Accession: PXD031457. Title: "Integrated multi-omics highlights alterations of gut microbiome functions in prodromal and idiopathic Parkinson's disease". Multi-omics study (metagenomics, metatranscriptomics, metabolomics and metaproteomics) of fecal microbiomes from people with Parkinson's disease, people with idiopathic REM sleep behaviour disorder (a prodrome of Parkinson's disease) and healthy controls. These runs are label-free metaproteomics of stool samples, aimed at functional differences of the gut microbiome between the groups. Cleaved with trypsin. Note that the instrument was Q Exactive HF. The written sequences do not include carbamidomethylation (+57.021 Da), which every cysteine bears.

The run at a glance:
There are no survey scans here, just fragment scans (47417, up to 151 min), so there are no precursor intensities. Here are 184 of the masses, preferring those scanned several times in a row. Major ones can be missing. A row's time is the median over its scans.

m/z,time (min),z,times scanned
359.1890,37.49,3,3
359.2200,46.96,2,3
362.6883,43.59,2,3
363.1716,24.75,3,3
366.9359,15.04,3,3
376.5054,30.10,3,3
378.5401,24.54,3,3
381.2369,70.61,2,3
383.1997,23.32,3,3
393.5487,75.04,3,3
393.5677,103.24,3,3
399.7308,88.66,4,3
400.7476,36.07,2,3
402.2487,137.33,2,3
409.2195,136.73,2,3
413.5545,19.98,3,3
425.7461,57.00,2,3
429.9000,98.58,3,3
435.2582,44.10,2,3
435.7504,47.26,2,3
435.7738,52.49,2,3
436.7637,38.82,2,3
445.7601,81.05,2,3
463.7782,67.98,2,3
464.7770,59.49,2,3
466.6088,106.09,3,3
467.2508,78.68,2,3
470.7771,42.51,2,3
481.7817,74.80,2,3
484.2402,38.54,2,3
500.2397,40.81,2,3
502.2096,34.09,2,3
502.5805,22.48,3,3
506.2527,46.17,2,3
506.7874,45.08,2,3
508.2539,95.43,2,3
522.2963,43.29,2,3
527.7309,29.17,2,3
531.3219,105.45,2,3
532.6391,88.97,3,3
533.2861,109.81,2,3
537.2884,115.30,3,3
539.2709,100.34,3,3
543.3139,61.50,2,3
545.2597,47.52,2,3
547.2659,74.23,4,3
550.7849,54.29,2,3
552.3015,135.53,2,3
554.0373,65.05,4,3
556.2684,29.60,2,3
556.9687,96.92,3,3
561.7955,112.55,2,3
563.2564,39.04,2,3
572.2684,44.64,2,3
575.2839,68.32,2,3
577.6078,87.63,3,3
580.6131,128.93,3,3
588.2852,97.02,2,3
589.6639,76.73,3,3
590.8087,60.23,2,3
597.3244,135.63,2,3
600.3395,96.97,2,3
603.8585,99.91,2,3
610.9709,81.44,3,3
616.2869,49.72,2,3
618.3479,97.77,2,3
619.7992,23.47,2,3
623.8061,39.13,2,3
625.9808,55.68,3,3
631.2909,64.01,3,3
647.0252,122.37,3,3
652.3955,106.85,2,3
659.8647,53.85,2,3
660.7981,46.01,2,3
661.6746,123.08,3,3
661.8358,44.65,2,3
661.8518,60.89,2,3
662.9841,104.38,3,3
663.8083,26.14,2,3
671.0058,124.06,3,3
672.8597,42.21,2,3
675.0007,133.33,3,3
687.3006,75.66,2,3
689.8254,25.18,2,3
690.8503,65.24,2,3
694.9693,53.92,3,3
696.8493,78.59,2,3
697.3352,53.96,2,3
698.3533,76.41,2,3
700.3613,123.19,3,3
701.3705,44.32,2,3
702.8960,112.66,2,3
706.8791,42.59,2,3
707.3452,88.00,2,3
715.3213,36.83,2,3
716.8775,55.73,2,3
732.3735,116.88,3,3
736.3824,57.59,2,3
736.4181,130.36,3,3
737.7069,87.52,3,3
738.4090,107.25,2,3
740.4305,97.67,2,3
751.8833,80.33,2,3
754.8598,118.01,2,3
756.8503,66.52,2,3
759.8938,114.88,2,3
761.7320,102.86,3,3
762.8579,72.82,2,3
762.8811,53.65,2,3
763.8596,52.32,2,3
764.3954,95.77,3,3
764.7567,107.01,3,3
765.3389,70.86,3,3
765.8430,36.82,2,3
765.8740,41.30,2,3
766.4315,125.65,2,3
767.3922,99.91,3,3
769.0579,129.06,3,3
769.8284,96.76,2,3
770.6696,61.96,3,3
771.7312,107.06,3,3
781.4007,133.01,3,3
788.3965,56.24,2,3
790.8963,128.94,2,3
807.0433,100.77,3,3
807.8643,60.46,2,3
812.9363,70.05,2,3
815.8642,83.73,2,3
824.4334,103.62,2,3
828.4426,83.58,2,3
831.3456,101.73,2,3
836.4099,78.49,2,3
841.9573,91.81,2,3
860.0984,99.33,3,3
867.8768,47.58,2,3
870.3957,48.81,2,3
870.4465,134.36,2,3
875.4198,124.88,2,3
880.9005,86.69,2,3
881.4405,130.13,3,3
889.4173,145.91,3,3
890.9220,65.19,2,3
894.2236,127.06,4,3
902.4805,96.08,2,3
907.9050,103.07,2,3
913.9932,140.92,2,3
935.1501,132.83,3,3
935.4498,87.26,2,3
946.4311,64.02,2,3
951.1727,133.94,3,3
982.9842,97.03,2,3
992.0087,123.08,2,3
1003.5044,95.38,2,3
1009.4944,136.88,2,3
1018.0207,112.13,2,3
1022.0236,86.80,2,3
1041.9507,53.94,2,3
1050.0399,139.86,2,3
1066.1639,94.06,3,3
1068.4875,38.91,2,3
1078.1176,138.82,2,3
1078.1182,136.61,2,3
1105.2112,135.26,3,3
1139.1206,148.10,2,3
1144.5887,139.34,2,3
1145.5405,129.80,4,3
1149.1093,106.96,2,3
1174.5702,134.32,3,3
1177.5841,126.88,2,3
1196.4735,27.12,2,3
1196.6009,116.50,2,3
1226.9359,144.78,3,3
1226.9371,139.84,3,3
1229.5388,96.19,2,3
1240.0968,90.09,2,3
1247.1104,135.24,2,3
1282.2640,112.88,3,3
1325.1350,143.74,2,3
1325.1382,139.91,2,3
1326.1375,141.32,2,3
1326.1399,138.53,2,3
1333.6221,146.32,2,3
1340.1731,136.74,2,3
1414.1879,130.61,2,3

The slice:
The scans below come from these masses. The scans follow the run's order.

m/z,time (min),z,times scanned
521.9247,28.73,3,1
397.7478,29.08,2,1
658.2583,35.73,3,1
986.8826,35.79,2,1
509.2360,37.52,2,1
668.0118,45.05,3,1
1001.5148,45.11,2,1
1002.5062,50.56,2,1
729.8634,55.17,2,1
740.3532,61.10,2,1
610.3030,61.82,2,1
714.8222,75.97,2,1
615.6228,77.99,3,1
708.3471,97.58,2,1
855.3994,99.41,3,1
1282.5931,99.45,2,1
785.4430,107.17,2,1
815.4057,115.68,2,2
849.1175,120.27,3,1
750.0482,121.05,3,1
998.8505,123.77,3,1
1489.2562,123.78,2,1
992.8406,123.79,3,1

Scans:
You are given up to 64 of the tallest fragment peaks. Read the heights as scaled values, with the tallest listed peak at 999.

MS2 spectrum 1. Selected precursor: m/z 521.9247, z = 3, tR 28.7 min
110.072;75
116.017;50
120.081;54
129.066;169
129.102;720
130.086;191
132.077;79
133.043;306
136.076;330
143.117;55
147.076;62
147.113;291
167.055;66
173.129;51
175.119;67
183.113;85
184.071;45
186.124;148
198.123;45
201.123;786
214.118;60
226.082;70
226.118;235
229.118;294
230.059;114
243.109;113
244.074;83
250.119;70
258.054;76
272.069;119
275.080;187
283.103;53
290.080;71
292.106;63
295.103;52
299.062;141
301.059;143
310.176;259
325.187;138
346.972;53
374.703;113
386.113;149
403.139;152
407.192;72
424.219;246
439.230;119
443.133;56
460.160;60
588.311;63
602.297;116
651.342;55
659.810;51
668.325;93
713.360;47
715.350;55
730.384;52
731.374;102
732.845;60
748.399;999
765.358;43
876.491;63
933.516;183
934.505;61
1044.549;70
Ions assigned:
147.113 y1
310.176 y2
424.219 y3
651.342 y5
748.399 y6
374.703 y6++
876.491 y7
933.516 y8
588.311 y10++
668.325 y11++
732.845 y12++
229.118 b2
129.102 y1-H2O
130.086 y1-NH3
147.076 y2-NH3++
407.192 y3-NH3
731.374 y6-NH3
1044.549 y9-NH3
659.810 y11-NH3++
201.123 a2
186.124 int. GK
198.123 int. PQ-CO
214.118 int. VN
226.118 int. PQ
243.109 int. NQ
272.069 int. EC-H2O
275.080 int. CN
290.080 int. EC
325.187 int. PQV
403.139 int. CNQ
439.230 int. PQVN
460.160 int. CNQG
602.297 int. PQVNY
133.043 Imm-C(cam)
136.076 Imm-Y
Best hit: VECNQGKPQVNYK
P(correct): 0.99

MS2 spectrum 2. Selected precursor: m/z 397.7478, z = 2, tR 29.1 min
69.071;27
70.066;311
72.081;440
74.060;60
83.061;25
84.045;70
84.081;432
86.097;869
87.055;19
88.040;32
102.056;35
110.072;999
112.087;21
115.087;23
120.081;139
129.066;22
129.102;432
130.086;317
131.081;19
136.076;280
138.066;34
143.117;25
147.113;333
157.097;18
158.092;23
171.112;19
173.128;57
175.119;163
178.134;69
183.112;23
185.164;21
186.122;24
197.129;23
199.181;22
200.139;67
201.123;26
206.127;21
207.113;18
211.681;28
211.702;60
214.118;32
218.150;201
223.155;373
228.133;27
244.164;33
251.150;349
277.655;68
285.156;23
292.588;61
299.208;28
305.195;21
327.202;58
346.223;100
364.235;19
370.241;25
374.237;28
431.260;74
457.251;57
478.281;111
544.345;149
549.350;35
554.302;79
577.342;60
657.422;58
Ions assigned:
147.113 y1
218.150 y2
374.237 y4
431.260 y5
544.345 y6
657.422 y7
251.150 b2
364.235 b3
478.281 b5
577.342 b6
129.102 y1-H2O
130.086 y1-NH3
200.139 y2-H2O
201.123 y2-NH3
299.208 y3-H2O
346.223 b3-H2O
223.155 a2
549.350 a6
143.117 int. LG-CO
157.097 int. GV
171.112 int. LG
214.118 int. GGV
228.133 int. LGG
285.156 int. GGVA
327.202 int. LGGV
72.081 Imm-V
84.081 Imm-K-NH3
86.097 Imm-L/I
110.072 Imm-H
Best hit: HLLGGVAK
P(correct): 0.99

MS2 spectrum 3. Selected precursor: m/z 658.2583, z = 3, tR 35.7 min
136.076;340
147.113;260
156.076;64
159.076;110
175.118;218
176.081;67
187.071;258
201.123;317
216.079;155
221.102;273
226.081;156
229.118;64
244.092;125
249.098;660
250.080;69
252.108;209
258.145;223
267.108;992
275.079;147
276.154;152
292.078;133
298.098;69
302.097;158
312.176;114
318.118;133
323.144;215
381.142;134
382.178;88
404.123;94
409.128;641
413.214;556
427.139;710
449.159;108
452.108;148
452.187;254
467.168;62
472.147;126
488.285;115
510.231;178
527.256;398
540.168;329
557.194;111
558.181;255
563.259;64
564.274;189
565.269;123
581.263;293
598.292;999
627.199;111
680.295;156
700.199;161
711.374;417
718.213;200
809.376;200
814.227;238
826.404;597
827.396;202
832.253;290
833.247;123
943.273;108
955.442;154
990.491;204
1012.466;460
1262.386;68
Ions assigned:
147.113 y1
276.154 y2
413.214 y3
527.256 y4
598.292 y5
711.374 y6
826.404 y7
955.442 y8
1012.466 y9
267.108 b2
427.139 b3
558.181 b4
718.213 b5
832.253 b6
1262.386 b10
258.145 y2-H2O
510.231 y4-NH3
581.263 y5-NH3
809.376 y7-NH3
249.098 b2-H2O
409.128 b3-H2O
540.168 b4-H2O
700.199 b5-H2O
943.273 b7-H2O
472.147 b7-H2O++
159.076 int. EG-CO
187.071 int. EG
201.123 int. DI-CO
226.081 int. NE-H2O
229.118 int. DI
244.092 int. NE
252.108 int. NH
275.079 int. CN
292.078 int. CM
298.098 int. HC
302.097 int. GED
323.144 int. ANH
404.123 int. CNE
452.108 int. CMC
452.187 int. ANHE
Best hit: EHCMCNEGEDIANHEK
P(correct): 0.99

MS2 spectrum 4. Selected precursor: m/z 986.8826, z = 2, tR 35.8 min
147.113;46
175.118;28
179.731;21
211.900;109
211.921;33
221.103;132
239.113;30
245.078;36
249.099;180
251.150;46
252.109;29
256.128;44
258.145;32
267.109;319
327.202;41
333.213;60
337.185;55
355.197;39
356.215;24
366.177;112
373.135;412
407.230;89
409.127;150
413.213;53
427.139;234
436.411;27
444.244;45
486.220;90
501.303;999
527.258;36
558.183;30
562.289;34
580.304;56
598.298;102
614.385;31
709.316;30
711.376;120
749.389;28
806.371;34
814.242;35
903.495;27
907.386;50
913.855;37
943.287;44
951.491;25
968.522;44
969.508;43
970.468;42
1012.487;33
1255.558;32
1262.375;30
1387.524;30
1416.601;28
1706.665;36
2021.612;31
The same neutral mass as scan 3, in a different charge state and at about the same time. Shared peaks include that scan's b4, b10, y1, y3, y4, y5, y6 and y9.
Ions assigned:
147.113 y1
413.213 y3
527.258 y4
598.298 y5
711.376 y6
1012.487 y9
1255.558 y11
1706.665 y14
267.109 b2
427.139 b3
558.183 b4
1262.375 b10
258.145 y2-H2O
913.855 y15-NH3++
249.099 b2-H2O
409.127 b3-H2O
814.242 b6-H2O
943.287 b7-H2O
239.113 a2
Best hit: EHCMCNEGEDIANHEK
P(correct): 0.99

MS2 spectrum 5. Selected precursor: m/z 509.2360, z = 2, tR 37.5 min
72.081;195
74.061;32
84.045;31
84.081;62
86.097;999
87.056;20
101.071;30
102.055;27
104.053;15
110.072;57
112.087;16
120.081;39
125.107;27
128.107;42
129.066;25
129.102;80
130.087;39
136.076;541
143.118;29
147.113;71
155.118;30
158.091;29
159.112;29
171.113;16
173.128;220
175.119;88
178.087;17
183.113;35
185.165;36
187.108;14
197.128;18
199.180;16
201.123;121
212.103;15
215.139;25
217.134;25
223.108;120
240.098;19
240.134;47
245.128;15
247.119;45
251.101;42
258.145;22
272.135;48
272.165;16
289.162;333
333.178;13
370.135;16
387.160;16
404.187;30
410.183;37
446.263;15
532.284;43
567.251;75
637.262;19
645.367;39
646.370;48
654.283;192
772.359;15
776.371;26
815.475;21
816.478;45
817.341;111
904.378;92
Ions assigned:
175.119 y1
289.162 y2
404.187 y3
567.251 y4
654.283 y5
817.341 y6
904.378 y7
201.123 b2
158.091 y1-NH3
272.135 y2-NH3
387.160 y3-NH3
637.262 y5-NH3
183.113 b2-H2O
173.128 a2
223.108 int. SY-CO
251.101 int. SY
86.097 Imm-L/I
87.056 Imm-N
112.087 Imm-R-NH3
136.076 Imm-Y
Best hit: LSYSYDNR
P(correct): 0.99

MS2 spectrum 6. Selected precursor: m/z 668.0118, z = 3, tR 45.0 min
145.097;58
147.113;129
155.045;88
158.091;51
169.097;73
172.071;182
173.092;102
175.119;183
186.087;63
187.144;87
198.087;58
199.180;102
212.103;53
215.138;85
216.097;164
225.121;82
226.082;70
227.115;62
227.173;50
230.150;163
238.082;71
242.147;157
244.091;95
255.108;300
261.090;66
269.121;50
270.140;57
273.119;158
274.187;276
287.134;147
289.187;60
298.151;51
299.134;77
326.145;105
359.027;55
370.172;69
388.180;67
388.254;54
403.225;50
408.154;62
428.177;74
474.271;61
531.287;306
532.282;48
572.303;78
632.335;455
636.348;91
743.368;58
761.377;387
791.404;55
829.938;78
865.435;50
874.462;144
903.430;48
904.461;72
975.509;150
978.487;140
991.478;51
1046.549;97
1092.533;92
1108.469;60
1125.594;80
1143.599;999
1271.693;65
Ions assigned:
175.119 y1
274.187 y2
403.225 y3
474.271 y4
531.287 y5
632.335 y6
761.377 y7
874.462 y8
975.509 y9
1046.549 y10
1143.599 y11
572.303 y11++
1271.693 y12
636.348 y12++
829.938 y16++
172.071 b2
273.119 b3
158.091 y1-NH3
743.368 y7-H2O
1125.594 y11-H2O
155.045 b2-NH3
255.108 b3-H2O
326.145 b4-H2O
428.177 b5-NH3
145.097 int. TA-CO
169.097 int. PA
173.092 int. TA
186.087 int. NA
187.144 int. TL-CO
198.087 int. NT-H2O
215.138 int. TL
216.097 int. NT
230.150 int. TK
287.134 int. NTA
388.180 int. NTAT
Best hit: GNTATNATKPATLETGAEVR
P(correct): 0.99

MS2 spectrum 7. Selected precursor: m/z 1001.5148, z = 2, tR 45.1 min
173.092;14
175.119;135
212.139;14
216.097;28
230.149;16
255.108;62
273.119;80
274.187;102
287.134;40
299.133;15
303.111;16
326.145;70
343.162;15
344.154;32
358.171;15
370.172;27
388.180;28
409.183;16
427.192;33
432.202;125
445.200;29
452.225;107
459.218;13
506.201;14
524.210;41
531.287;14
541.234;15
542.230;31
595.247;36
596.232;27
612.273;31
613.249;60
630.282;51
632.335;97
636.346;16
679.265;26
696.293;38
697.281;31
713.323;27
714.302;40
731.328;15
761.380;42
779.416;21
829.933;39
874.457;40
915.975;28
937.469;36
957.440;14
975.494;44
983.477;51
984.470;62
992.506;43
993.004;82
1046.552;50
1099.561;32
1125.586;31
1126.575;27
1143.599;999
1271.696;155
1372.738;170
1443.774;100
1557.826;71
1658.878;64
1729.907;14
The same neutral mass as scan 6, in a different charge state and at about the same time. Recurring here: scan 6's y7, y8, y9, y10, y11, y12, y12++ and y16++.
Ions assigned:
175.119 y1
274.187 y2
531.287 y5
632.335 y6
761.380 y7
874.457 y8
975.494 y9
1046.552 y10
1143.599 y11
1271.696 y12
636.346 y12++
1372.738 y13
1443.774 y14
1557.826 y15
779.416 y15++
1658.878 y16
829.933 y16++
1729.907 y17
915.975 y18++
273.119 b3
344.154 b4
445.200 b5
630.282 b7
731.328 b8
1125.586 y11-H2O
1126.575 y11-NH3
255.108 b3-H2O
326.145 b4-H2O
427.192 b5-H2O
541.234 b6-H2O
542.230 b6-NH3
612.273 b7-H2O
613.249 b7-NH3
713.323 b8-H2O
714.302 b8-NH3
992.506 parent-H2O++
993.004 parent-NH3++
173.092 int. TA
212.139 int. TK-H2O
216.097 int. NT
230.149 int. TK
287.134 int. NTA
358.171 int. ATNA
388.180 int. NTAT
Best hit: GNTATNATKPATLETGAEVR
P(correct): 0.99

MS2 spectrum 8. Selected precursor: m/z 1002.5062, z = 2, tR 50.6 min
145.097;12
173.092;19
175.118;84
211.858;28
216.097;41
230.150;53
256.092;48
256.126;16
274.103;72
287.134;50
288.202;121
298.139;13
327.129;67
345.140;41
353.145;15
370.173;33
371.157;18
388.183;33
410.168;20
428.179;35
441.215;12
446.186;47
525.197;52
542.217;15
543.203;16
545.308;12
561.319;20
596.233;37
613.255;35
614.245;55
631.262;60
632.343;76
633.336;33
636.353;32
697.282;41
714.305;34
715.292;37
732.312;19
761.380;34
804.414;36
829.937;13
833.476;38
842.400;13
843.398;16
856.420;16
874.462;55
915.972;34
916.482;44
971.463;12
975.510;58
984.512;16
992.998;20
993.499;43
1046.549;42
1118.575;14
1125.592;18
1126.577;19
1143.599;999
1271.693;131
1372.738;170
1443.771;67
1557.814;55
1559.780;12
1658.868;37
Ions assigned:
175.118 y1
632.343 y6
761.380 y7
874.462 y8
975.510 y9
1046.549 y10
1143.599 y11
1271.693 y12
636.353 y12++
1372.738 y13
1443.771 y14
1557.814 y15
1658.868 y16
829.937 y16++
915.972 y18++
274.103 b3
345.140 b4
446.186 b5
631.262 b7
732.312 b8
1125.592 y11-H2O
1126.577 y11-NH3
256.092 b3-H2O
327.129 b4-H2O
428.179 b5-H2O
542.217 b6-H2O
543.203 b6-NH3
613.255 b7-H2O
614.245 b7-NH3
714.305 b8-H2O
715.292 b8-NH3
842.400 b9-H2O
856.420 b18-H2O++
992.998 parent-H2O++
993.499 parent-NH3++
145.097 int. TA-CO
173.092 int. TA
216.097 int. TN
230.150 int. TK
287.134 int. ATN
388.183 int. TATN
843.398 b9-H2O 13C
Best hit: GN[Deamidated]TATNATKPATLETGAEVR with an M+1 precursor
P(correct): 0.90

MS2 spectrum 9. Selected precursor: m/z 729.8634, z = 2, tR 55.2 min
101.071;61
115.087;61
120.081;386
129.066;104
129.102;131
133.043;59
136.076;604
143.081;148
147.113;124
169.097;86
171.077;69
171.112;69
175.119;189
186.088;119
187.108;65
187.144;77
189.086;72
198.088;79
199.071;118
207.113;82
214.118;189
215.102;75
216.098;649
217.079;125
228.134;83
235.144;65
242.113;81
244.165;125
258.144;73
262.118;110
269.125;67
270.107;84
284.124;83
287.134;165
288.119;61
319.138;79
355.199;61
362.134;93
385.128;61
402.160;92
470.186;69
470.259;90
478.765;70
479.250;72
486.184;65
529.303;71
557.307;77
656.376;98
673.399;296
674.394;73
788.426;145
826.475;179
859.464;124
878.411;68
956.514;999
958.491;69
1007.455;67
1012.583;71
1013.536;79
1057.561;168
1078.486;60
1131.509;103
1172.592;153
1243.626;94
Ions assigned:
175.119 y1
673.399 y6
788.426 y7
859.464 y8
956.514 y9
478.765 y9++
1057.561 y10
1172.592 y11
1243.626 y12
216.098 b2
287.134 b3
402.160 b4
656.376 y6-NH3
198.088 b2-H2O
199.071 b2-NH3
269.125 b3-H2O
270.107 b3-NH3
486.184 b5-NH3
169.097 int. PA
171.112 int. AV
186.088 int. NA
228.134 int. LN
284.124 int. PAD
288.119 int. ADT
Best hit: TNADTPADTLNAVR
P(correct): 0.99
Likely interfering peptide: FNGQSVGIVANQPK, 2+, precursor 729.89. Ions: y1 147.113, y2 244.165, b2 262.118, b3 319.138, y5 557.307, y8 826.475, y10 1012.583

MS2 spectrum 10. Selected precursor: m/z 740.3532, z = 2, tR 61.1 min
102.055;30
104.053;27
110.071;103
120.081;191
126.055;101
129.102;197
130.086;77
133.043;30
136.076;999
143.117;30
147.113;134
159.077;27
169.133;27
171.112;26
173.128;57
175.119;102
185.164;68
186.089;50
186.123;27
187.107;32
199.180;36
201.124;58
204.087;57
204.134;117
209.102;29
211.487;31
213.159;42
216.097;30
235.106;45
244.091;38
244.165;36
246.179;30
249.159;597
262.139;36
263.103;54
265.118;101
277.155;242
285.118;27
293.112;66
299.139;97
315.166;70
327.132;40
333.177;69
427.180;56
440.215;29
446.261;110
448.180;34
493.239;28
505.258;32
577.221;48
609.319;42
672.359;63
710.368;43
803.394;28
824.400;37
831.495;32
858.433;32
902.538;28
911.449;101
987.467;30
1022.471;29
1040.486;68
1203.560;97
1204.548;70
Ions assigned:
147.113 y1
204.134 y2
333.177 y3
446.261 y4
609.319 y5
710.368 y6
824.400 y7
911.449 y8
1040.486 y9
1203.560 y10
277.155 b2
440.215 b3
129.102 y1-H2O
130.086 y1-NH3
186.123 y2-H2O
187.107 y2-NH3
315.166 y3-H2O
1022.471 y9-H2O
249.159 a2
216.097 int. NT
265.118 int. TY
293.112 int. YE
299.139 int. YY-CO
327.132 int. YY
102.055 Imm-E
136.076 Imm-Y
Best hit: IYYESNTYLEGK
P(correct): 0.99

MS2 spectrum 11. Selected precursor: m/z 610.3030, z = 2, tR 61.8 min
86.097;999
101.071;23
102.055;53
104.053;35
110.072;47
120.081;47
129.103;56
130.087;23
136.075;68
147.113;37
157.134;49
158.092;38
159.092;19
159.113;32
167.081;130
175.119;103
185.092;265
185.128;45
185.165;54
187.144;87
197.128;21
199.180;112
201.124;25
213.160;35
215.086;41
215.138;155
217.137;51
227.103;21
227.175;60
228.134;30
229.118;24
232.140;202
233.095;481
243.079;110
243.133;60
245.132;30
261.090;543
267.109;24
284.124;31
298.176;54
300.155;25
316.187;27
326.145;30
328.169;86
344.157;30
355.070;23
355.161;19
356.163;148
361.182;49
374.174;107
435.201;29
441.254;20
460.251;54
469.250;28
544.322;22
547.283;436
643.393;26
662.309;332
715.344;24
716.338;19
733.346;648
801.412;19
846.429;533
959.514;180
Ions assigned:
175.119 y1
232.140 y2
361.182 y3
460.251 y4
547.283 y5
662.309 y6
733.346 y7
846.429 y8
959.514 y9
261.090 b2
374.174 b3
158.092 y1-NH3
344.157 y3-NH3
243.079 b2-H2O
356.163 b3-H2O
469.250 b4-H2O
102.055 a1
233.095 a2
157.134 int. LA-CO
185.128 int. LA
199.180 int. IL-CO
201.124 int. VE-CO
217.137 int. MI-CO
227.175 int. IL
229.118 int. VE
245.132 int. MI
300.155 int. LAD
86.097 Imm-L/I
104.053 Imm-M
Best hit: EMILADSVEGR
P(correct): 0.99

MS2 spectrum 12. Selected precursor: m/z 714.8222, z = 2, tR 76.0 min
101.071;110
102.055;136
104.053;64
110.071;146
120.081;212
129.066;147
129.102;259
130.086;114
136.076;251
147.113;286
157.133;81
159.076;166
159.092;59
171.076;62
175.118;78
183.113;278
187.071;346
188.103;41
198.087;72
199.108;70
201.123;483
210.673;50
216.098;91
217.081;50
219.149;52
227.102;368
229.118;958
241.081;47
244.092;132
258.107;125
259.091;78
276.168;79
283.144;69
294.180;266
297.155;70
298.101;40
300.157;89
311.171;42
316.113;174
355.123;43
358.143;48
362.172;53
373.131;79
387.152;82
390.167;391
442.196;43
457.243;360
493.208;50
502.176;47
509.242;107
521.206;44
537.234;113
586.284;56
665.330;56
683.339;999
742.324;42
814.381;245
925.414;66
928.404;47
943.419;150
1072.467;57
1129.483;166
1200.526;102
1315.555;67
Ions assigned:
147.113 y1
294.180 y2
457.243 y3
586.284 y4
683.339 y5
814.381 y6
943.419 y7
1072.467 y8
1129.483 y9
1200.526 y10
1315.555 y11
229.118 b2
300.157 b3
129.102 y1-H2O
130.086 y1-NH3
276.168 y2-H2O
665.330 y5-H2O
925.414 y7-H2O
201.123 a2
101.071 int. AG-CO
129.066 int. AG
159.076 int. DA-CO
187.071 int. DA
199.108 int. PE-CO
227.102 int. PE
241.081 int. EE-H2O
244.092 int. DAG
258.107 int. AGE
259.091 int. EE
298.101 int. GEE-H2O
316.113 int. GEE
358.143 int. EMP
387.152 int. AGEE
390.167 int. PEY
521.206 int. MPEY
537.234 int. PEYF
102.055 Imm-E
104.053 Imm-M
120.081 Imm-F
136.076 Imm-Y
Best hit: LDAGEEMPEYFK
P(correct): 0.99

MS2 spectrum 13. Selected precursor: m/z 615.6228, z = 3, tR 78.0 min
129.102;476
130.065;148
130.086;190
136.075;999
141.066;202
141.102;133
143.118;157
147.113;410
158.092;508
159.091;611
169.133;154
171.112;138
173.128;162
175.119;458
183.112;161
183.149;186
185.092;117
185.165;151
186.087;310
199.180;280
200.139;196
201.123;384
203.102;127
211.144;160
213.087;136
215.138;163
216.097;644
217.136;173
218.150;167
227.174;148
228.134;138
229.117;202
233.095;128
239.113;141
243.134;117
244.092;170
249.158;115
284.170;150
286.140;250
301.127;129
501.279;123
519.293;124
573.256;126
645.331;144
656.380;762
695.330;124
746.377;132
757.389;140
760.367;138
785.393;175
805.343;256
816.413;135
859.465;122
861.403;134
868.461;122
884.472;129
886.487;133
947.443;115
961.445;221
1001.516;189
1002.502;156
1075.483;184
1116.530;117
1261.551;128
Ions assigned:
147.113 y1
284.170 y2
805.343 y6
961.445 y8
1075.483 y9
1261.551 y10
186.087 b2
129.102 y1-H2O
130.086 y1-NH3
158.092 a2
244.092 int. AGD
286.140 int. GDL
136.075 Imm-Y
159.091 Imm-W
Best hit: NAGDLIWNGVDENYHK
P(correct): 0.90

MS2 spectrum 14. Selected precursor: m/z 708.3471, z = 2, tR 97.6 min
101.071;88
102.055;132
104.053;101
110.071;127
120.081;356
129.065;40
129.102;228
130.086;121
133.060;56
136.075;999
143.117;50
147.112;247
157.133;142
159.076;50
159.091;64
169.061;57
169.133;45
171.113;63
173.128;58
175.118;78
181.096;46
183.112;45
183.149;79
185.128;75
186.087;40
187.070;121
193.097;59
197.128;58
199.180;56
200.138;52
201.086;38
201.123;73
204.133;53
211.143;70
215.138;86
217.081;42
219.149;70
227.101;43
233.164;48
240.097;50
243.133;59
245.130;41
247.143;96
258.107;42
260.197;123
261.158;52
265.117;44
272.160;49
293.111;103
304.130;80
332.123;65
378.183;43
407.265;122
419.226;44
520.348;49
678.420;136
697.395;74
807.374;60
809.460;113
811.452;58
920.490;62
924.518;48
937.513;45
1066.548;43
Ions assigned:
147.112 y1
260.197 y2
407.265 y3
520.348 y4
678.420 y6
809.460 y7
937.513 y8
1066.548 y9
187.070 b2
129.102 y1-H2O
130.086 y1-NH3
920.490 y8-NH3
169.061 b2-H2O
332.123 b3-H2O
102.055 a1
159.076 a2
157.133 int. AL-CO
185.128 int. AL
233.164 int. LF-CO
240.097 int. EQ-H2O
258.107 int. EQ
261.158 int. LF
265.117 int. YE-CO
272.160 int. SAL
293.111 int. YE
419.226 int. SALF
101.071 Imm-Q
104.053 Imm-M
120.081 Imm-F
136.075 Imm-Y
Best hit: EGYEQMSALFLK
P(correct): 0.99

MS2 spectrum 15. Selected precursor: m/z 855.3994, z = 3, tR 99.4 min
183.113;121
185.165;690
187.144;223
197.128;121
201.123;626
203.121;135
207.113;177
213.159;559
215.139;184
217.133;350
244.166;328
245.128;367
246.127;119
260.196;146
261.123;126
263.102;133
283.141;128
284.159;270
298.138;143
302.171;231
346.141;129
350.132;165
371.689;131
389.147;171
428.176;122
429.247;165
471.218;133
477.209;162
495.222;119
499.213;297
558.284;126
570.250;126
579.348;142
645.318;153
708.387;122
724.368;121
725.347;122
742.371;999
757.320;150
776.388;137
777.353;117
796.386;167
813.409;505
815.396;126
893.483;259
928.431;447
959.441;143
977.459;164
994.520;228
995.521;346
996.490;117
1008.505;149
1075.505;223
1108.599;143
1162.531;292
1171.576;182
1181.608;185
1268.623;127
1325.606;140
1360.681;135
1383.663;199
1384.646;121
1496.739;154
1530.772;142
Ions assigned:
244.166 y2
429.247 y4
558.284 y5
645.318 y6
742.371 y7
371.689 y7++
813.409 y8
928.431 y9
1075.505 y10
1162.531 y11
1325.606 y12
201.123 b2
302.171 b3
724.368 y7-H2O
725.347 y7-NH3
796.386 y8-NH3
183.113 b2-H2O
284.159 b3-H2O
977.459 b10-H2O
1384.646 b13-H2O
283.141 int. NAP
350.132 int. SFD
428.176 int. PSEN
495.222 int. PFYS
499.213 int. PSENA
757.320 int. PFYSFD
Best hit: TVTIGGDSTYPFYSFDAPSENAPK
P(correct): 0.99

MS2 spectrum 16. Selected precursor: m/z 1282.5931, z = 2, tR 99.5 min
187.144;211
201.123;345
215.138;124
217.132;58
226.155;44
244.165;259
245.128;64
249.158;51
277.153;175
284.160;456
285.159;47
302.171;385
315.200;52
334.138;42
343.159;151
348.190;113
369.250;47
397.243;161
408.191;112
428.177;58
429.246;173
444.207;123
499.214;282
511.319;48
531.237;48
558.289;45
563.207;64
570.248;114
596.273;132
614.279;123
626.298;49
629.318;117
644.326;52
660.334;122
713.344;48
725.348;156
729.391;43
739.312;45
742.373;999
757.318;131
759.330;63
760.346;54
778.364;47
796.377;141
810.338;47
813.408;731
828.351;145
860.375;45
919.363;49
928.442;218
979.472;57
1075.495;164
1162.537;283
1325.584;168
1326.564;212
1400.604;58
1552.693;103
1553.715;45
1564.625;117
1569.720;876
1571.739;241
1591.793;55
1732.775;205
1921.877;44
The same neutral mass as scan 15, at another charge and at about the same time. Recurring here: scan 15's y4, y5, y7, y8, y9, y10, y11 and y12.
Ions assigned:
244.165 y2
315.200 y3
429.246 y4
558.289 y5
742.373 y7
813.408 y8
928.442 y9
1075.495 y10
1162.537 y11
1325.584 y12
1569.720 y14
1732.775 y15
201.123 b2
302.171 b3
644.326 b7
226.155 y2-H2O
725.348 y7-NH3
796.377 y8-NH3
1552.693 y14-NH3
284.160 b3-H2O
397.243 b4-H2O
713.344 b8-H2O
187.144 int. TI-CO
215.138 int. TI
217.132 int. PF-CO
245.128 int. PF
334.138 int. FDA
343.159 int. IGGD
408.191 int. YPF
428.177 int. PSEN
499.214 int. PSENA
757.318 int. PFYSFD
Best hit: TVTIGGDSTYPFYSFDAPSENAPK
P(correct): 0.99

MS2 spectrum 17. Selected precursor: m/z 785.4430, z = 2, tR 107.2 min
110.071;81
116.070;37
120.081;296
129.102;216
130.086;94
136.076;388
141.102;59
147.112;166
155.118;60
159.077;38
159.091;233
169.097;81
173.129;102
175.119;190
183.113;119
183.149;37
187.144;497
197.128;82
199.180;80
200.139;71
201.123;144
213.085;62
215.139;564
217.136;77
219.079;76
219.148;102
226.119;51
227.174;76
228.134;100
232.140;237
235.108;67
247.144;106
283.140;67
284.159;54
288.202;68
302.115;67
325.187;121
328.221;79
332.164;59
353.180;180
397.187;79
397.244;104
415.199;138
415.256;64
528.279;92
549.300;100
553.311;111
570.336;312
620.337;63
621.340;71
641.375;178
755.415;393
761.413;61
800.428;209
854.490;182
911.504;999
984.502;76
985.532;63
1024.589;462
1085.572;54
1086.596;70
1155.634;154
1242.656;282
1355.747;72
Ions assigned:
175.119 y1
288.202 y2
570.336 y5
641.375 y6
755.415 y7
854.490 y8
911.504 y9
1024.589 y10
1155.634 y11
1242.656 y12
1355.747 y13
215.139 b2
328.221 b3
415.256 b4
553.311 y5-NH3
197.128 b2-H2O
397.244 b4-H2O
528.279 b5-H2O
187.144 a2
141.102 int. AP-CO
169.097 int. AP
173.129 int. LS-CO
183.113 int. LS-H2O
199.180 int. LL-CO
200.139 int. NI-CO
201.123 int. LS
219.079 int. SM
227.174 int. LL
228.134 int. NI
283.140 int. NAP
332.164 int. LSM
Best hit: TLLSMIGVNAPANIR
P(correct): 0.99

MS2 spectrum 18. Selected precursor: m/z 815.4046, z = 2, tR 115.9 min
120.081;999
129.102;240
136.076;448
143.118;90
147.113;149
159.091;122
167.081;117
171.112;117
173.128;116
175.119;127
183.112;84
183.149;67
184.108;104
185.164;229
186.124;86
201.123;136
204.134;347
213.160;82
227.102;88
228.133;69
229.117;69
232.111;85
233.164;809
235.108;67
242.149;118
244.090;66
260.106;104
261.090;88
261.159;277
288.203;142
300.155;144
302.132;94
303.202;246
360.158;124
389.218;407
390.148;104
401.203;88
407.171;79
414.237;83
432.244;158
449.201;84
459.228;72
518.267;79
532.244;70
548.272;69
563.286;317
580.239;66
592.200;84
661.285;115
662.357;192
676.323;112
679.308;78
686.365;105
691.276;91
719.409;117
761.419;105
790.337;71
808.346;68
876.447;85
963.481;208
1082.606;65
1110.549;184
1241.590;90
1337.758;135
Ions assigned:
147.113 y1
204.134 y2
303.202 y3
432.244 y4
563.286 y5
662.357 y6
761.419 y7
876.447 y8
963.481 y9
1110.549 y10
1241.590 y11
261.159 b2
389.218 b3
129.102 y1-H2O
186.124 y2-H2O
414.237 y4-H2O
676.323 y12-H2O++
233.164 a2
201.123 int. EV-CO
229.117 int. EV
232.111 int. QM-CO
235.108 int. FS
242.149 int. IQ
260.106 int. QM
261.090 int. ME
302.132 int. SDV
360.158 int. VME
401.203 int. SDVV
407.171 int. QMF
449.201 int. FSDV
459.228 int. VVME
120.081 Imm-F
Best hit: FIQMFSDVVMEVGK
P(correct): 0.99

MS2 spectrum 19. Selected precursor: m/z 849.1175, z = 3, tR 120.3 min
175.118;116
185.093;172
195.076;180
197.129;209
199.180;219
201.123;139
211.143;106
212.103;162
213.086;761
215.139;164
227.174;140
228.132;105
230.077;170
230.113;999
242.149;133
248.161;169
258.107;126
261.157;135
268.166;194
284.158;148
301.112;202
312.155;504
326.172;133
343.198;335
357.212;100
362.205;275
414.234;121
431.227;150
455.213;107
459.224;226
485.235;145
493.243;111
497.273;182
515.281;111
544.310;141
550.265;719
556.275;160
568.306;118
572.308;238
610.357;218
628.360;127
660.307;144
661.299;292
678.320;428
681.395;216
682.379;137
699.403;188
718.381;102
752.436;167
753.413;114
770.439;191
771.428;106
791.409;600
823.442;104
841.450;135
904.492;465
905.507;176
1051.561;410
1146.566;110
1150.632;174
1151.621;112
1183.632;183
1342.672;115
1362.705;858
Ions assigned:
248.161 y2
362.205 y3
493.243 y4
550.265 y5
678.320 y6
791.409 y7
904.492 y8
1051.561 y9
1150.632 y10
1362.705 y12
230.113 b2
343.198 b3
414.234 b4
515.281 b5
628.360 b6
699.403 b7
770.439 b8
1183.632 b12
660.307 y6-H2O
661.299 y6-NH3
212.103 b2-H2O
213.086 b2-NH3
326.172 b3-NH3
497.273 b5-H2O
610.357 b6-H2O
681.395 b7-H2O
682.379 b7-NH3
752.436 b8-H2O
753.413 b8-NH3
197.129 int. TL-H2O
199.180 int. LL-CO
211.143 int. LP
215.139 int. TL
227.174 int. LL
228.132 int. NL
230.077 int. DN
242.149 int. QI
258.107 int. AAD
261.157 int. FL
301.112 int. ADN
312.155 int. PDV
357.212 int. ATLA
459.224 int. PDVF
572.308 int. PDVFL
Best hit: TQIATLAAADNLPDVFLLQGMNTK
P(correct): 0.99

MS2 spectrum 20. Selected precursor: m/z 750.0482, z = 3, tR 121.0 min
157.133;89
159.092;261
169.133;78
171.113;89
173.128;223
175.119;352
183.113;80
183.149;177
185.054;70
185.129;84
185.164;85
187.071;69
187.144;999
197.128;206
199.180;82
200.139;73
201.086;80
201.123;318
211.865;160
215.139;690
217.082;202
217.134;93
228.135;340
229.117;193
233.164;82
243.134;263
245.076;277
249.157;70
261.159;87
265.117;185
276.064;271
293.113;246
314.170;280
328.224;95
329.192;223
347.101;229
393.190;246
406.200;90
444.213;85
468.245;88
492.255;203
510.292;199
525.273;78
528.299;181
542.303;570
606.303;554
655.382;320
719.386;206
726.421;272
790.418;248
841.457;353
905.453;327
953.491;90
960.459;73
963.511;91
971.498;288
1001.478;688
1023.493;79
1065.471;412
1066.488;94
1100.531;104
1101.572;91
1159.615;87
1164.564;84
Ions assigned:
175.119 y1
393.190 y3
492.255 y4
606.303 y5
719.386 y6
790.418 y7
905.453 y8
1065.471 y9
1164.564 y10
215.139 b2
328.224 b3
528.299 b5
971.498 b9
329.192 y3-CH4SO
542.303 y5-CH4SO
726.421 y7-CH4SO
841.457 y8-CH4SO
1001.478 y9-CH4SO
197.128 b2-H2O
510.292 b5-H2O
953.491 b9-H2O
187.144 a2
314.170 int. LEA
347.101 int. CDA
Best hit: TILEALNTDLVCDAINVAM[Oxidation]R
P(correct): 0.99

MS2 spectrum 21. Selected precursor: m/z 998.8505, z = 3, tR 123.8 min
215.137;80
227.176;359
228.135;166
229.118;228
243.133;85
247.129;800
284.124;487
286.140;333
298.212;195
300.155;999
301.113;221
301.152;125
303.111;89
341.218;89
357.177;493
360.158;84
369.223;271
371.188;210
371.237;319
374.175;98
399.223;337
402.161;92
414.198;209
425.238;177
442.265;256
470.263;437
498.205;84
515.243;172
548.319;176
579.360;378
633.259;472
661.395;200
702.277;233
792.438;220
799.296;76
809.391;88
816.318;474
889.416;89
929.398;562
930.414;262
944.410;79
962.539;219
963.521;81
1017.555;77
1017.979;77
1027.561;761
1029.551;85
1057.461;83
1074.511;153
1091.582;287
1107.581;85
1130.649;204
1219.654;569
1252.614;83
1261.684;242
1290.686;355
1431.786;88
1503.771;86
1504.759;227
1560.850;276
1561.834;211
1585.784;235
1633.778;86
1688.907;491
Ions assigned:
247.129 y2
300.155 b3
399.223 b4
470.263 b5
1017.555 b10
1130.649 b11
1261.684 b12
1431.786 b14
1560.850 b15
1688.907 b16
229.118 y2-H2O
442.265 a5
284.124 int. PAD
286.140 int. ADV
301.113 int. GEN
341.218 int. NLI
357.177 int. ENL
402.161 int. TGEN
414.198 int. GENL
548.319 int. PSILH
Best hit: LADVAPSILHIMGLEQPADM[Oxidation]TGENLIID with an M+2 precursor
P(correct): 0.75
Also possible: LADVAPSILHIMGLEQP[Oxidation]ADMTGENLIID with an M+2 precursor (0.05); LADVAPSILHIMGLEQPADM[Oxidation]TGEN[Deamidated]LIID with an M+1 precursor (0.05)

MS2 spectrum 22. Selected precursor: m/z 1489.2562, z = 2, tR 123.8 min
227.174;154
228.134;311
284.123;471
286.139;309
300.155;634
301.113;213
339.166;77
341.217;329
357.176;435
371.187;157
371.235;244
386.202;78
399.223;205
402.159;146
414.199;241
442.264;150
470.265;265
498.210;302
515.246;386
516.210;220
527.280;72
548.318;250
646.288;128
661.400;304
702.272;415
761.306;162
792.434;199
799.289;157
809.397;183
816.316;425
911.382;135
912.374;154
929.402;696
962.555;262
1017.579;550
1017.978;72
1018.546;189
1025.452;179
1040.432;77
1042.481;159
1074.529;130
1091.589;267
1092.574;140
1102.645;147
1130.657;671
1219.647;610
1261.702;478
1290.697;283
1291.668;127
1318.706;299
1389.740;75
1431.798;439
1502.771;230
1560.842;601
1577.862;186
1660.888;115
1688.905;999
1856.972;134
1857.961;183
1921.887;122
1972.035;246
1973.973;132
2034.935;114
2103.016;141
Ions assigned:
300.155 b3
399.223 b4
470.265 b5
1017.579 b10
1130.657 b11
1261.702 b12
1318.706 b13
1431.798 b14
1560.842 b15
1688.905 b16
1856.972 b18
1972.035 b19
442.264 a5
284.123 int. PAD
286.139 int. ADV
301.113 int. GEN
339.166 int. ENL-H2O
341.217 int. NLI
357.176 int. ENL
402.159 int. TGEN
414.199 int. GENL
516.210 int. PADMT
548.318 int. PSILH
661.400 int. PSILHI
1857.961 b18 13C
Best hit: LADVAPSILHIMGLEQPADMTGENLIID with an M+1 precursor
P(correct): 0.85

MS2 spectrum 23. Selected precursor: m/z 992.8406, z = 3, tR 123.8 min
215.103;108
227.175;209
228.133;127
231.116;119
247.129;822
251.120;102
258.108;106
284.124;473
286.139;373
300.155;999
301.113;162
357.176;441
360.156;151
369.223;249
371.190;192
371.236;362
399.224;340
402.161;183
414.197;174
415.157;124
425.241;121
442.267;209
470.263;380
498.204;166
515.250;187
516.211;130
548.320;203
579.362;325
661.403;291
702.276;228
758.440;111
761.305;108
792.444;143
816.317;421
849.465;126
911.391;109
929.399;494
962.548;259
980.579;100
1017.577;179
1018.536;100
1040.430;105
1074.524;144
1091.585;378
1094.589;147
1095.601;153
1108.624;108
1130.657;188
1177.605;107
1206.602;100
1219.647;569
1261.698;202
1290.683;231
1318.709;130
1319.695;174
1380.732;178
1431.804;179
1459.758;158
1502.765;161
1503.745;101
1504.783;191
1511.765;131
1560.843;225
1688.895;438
Ions assigned:
247.129 y2
300.155 b3
399.224 b4
470.263 b5
1017.577 b10
1130.657 b11
1261.698 b12
1318.709 b13
1431.804 b14
1560.843 b15
1688.895 b16
442.267 a5
284.124 int. PAD
286.139 int. ADV
301.113 int. GEN
357.176 int. ENL
371.190 int. LEQ
402.161 int. TGEN
414.197 int. GENL
516.211 int. PADMT
548.320 int. PSILH
661.403 int. PSILHI
Best hit: LADVAPSILHIMGLEQPADMTGENLIID
P(correct): 0.90

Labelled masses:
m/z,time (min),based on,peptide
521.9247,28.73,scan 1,VECNQGKPQVNYK
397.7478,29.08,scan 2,HLLGGVAK
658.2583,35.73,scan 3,EHCMCNEGEDIANHEK
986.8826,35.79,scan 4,EHCMCNEGEDIANHEK
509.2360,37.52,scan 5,LSYSYDNR
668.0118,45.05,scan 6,GNTATNATKPATLETGAEVR
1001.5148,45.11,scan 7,GNTATNATKPATLETGAEVR
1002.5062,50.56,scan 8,GN[Deamidated]TATNATKPATLETGAEVR with an M+1 precursor
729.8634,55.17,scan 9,TNADTPADTLNAVR
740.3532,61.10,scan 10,IYYESNTYLEGK
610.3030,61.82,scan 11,EMILADSVEGR
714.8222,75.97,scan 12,LDAGEEMPEYFK
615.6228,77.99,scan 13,NAGDLIWNGVDENYHK
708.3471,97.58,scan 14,EGYEQMSALFLK
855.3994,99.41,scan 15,TVTIGGDSTYPFYSFDAPSENAPK
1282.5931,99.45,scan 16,TVTIGGDSTYPFYSFDAPSENAPK
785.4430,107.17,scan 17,TLLSMIGVNAPANIR
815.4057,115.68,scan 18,FIQMFSDVVMEVGK
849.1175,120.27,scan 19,TQIATLAAADNLPDVFLLQGMNTK
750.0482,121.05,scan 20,TILEALNTDLVCDAINVAM[Oxidation]R
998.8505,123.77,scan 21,LADVAPSILHIMGLEQPADM[Oxidation]TGENLIID with an M+2 precursor (modification uncertain)
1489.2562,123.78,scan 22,LADVAPSILHIMGLEQPADMTGENLIID with an M+1 precursor
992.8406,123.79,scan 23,LADVAPSILHIMGLEQPADMTGENLIID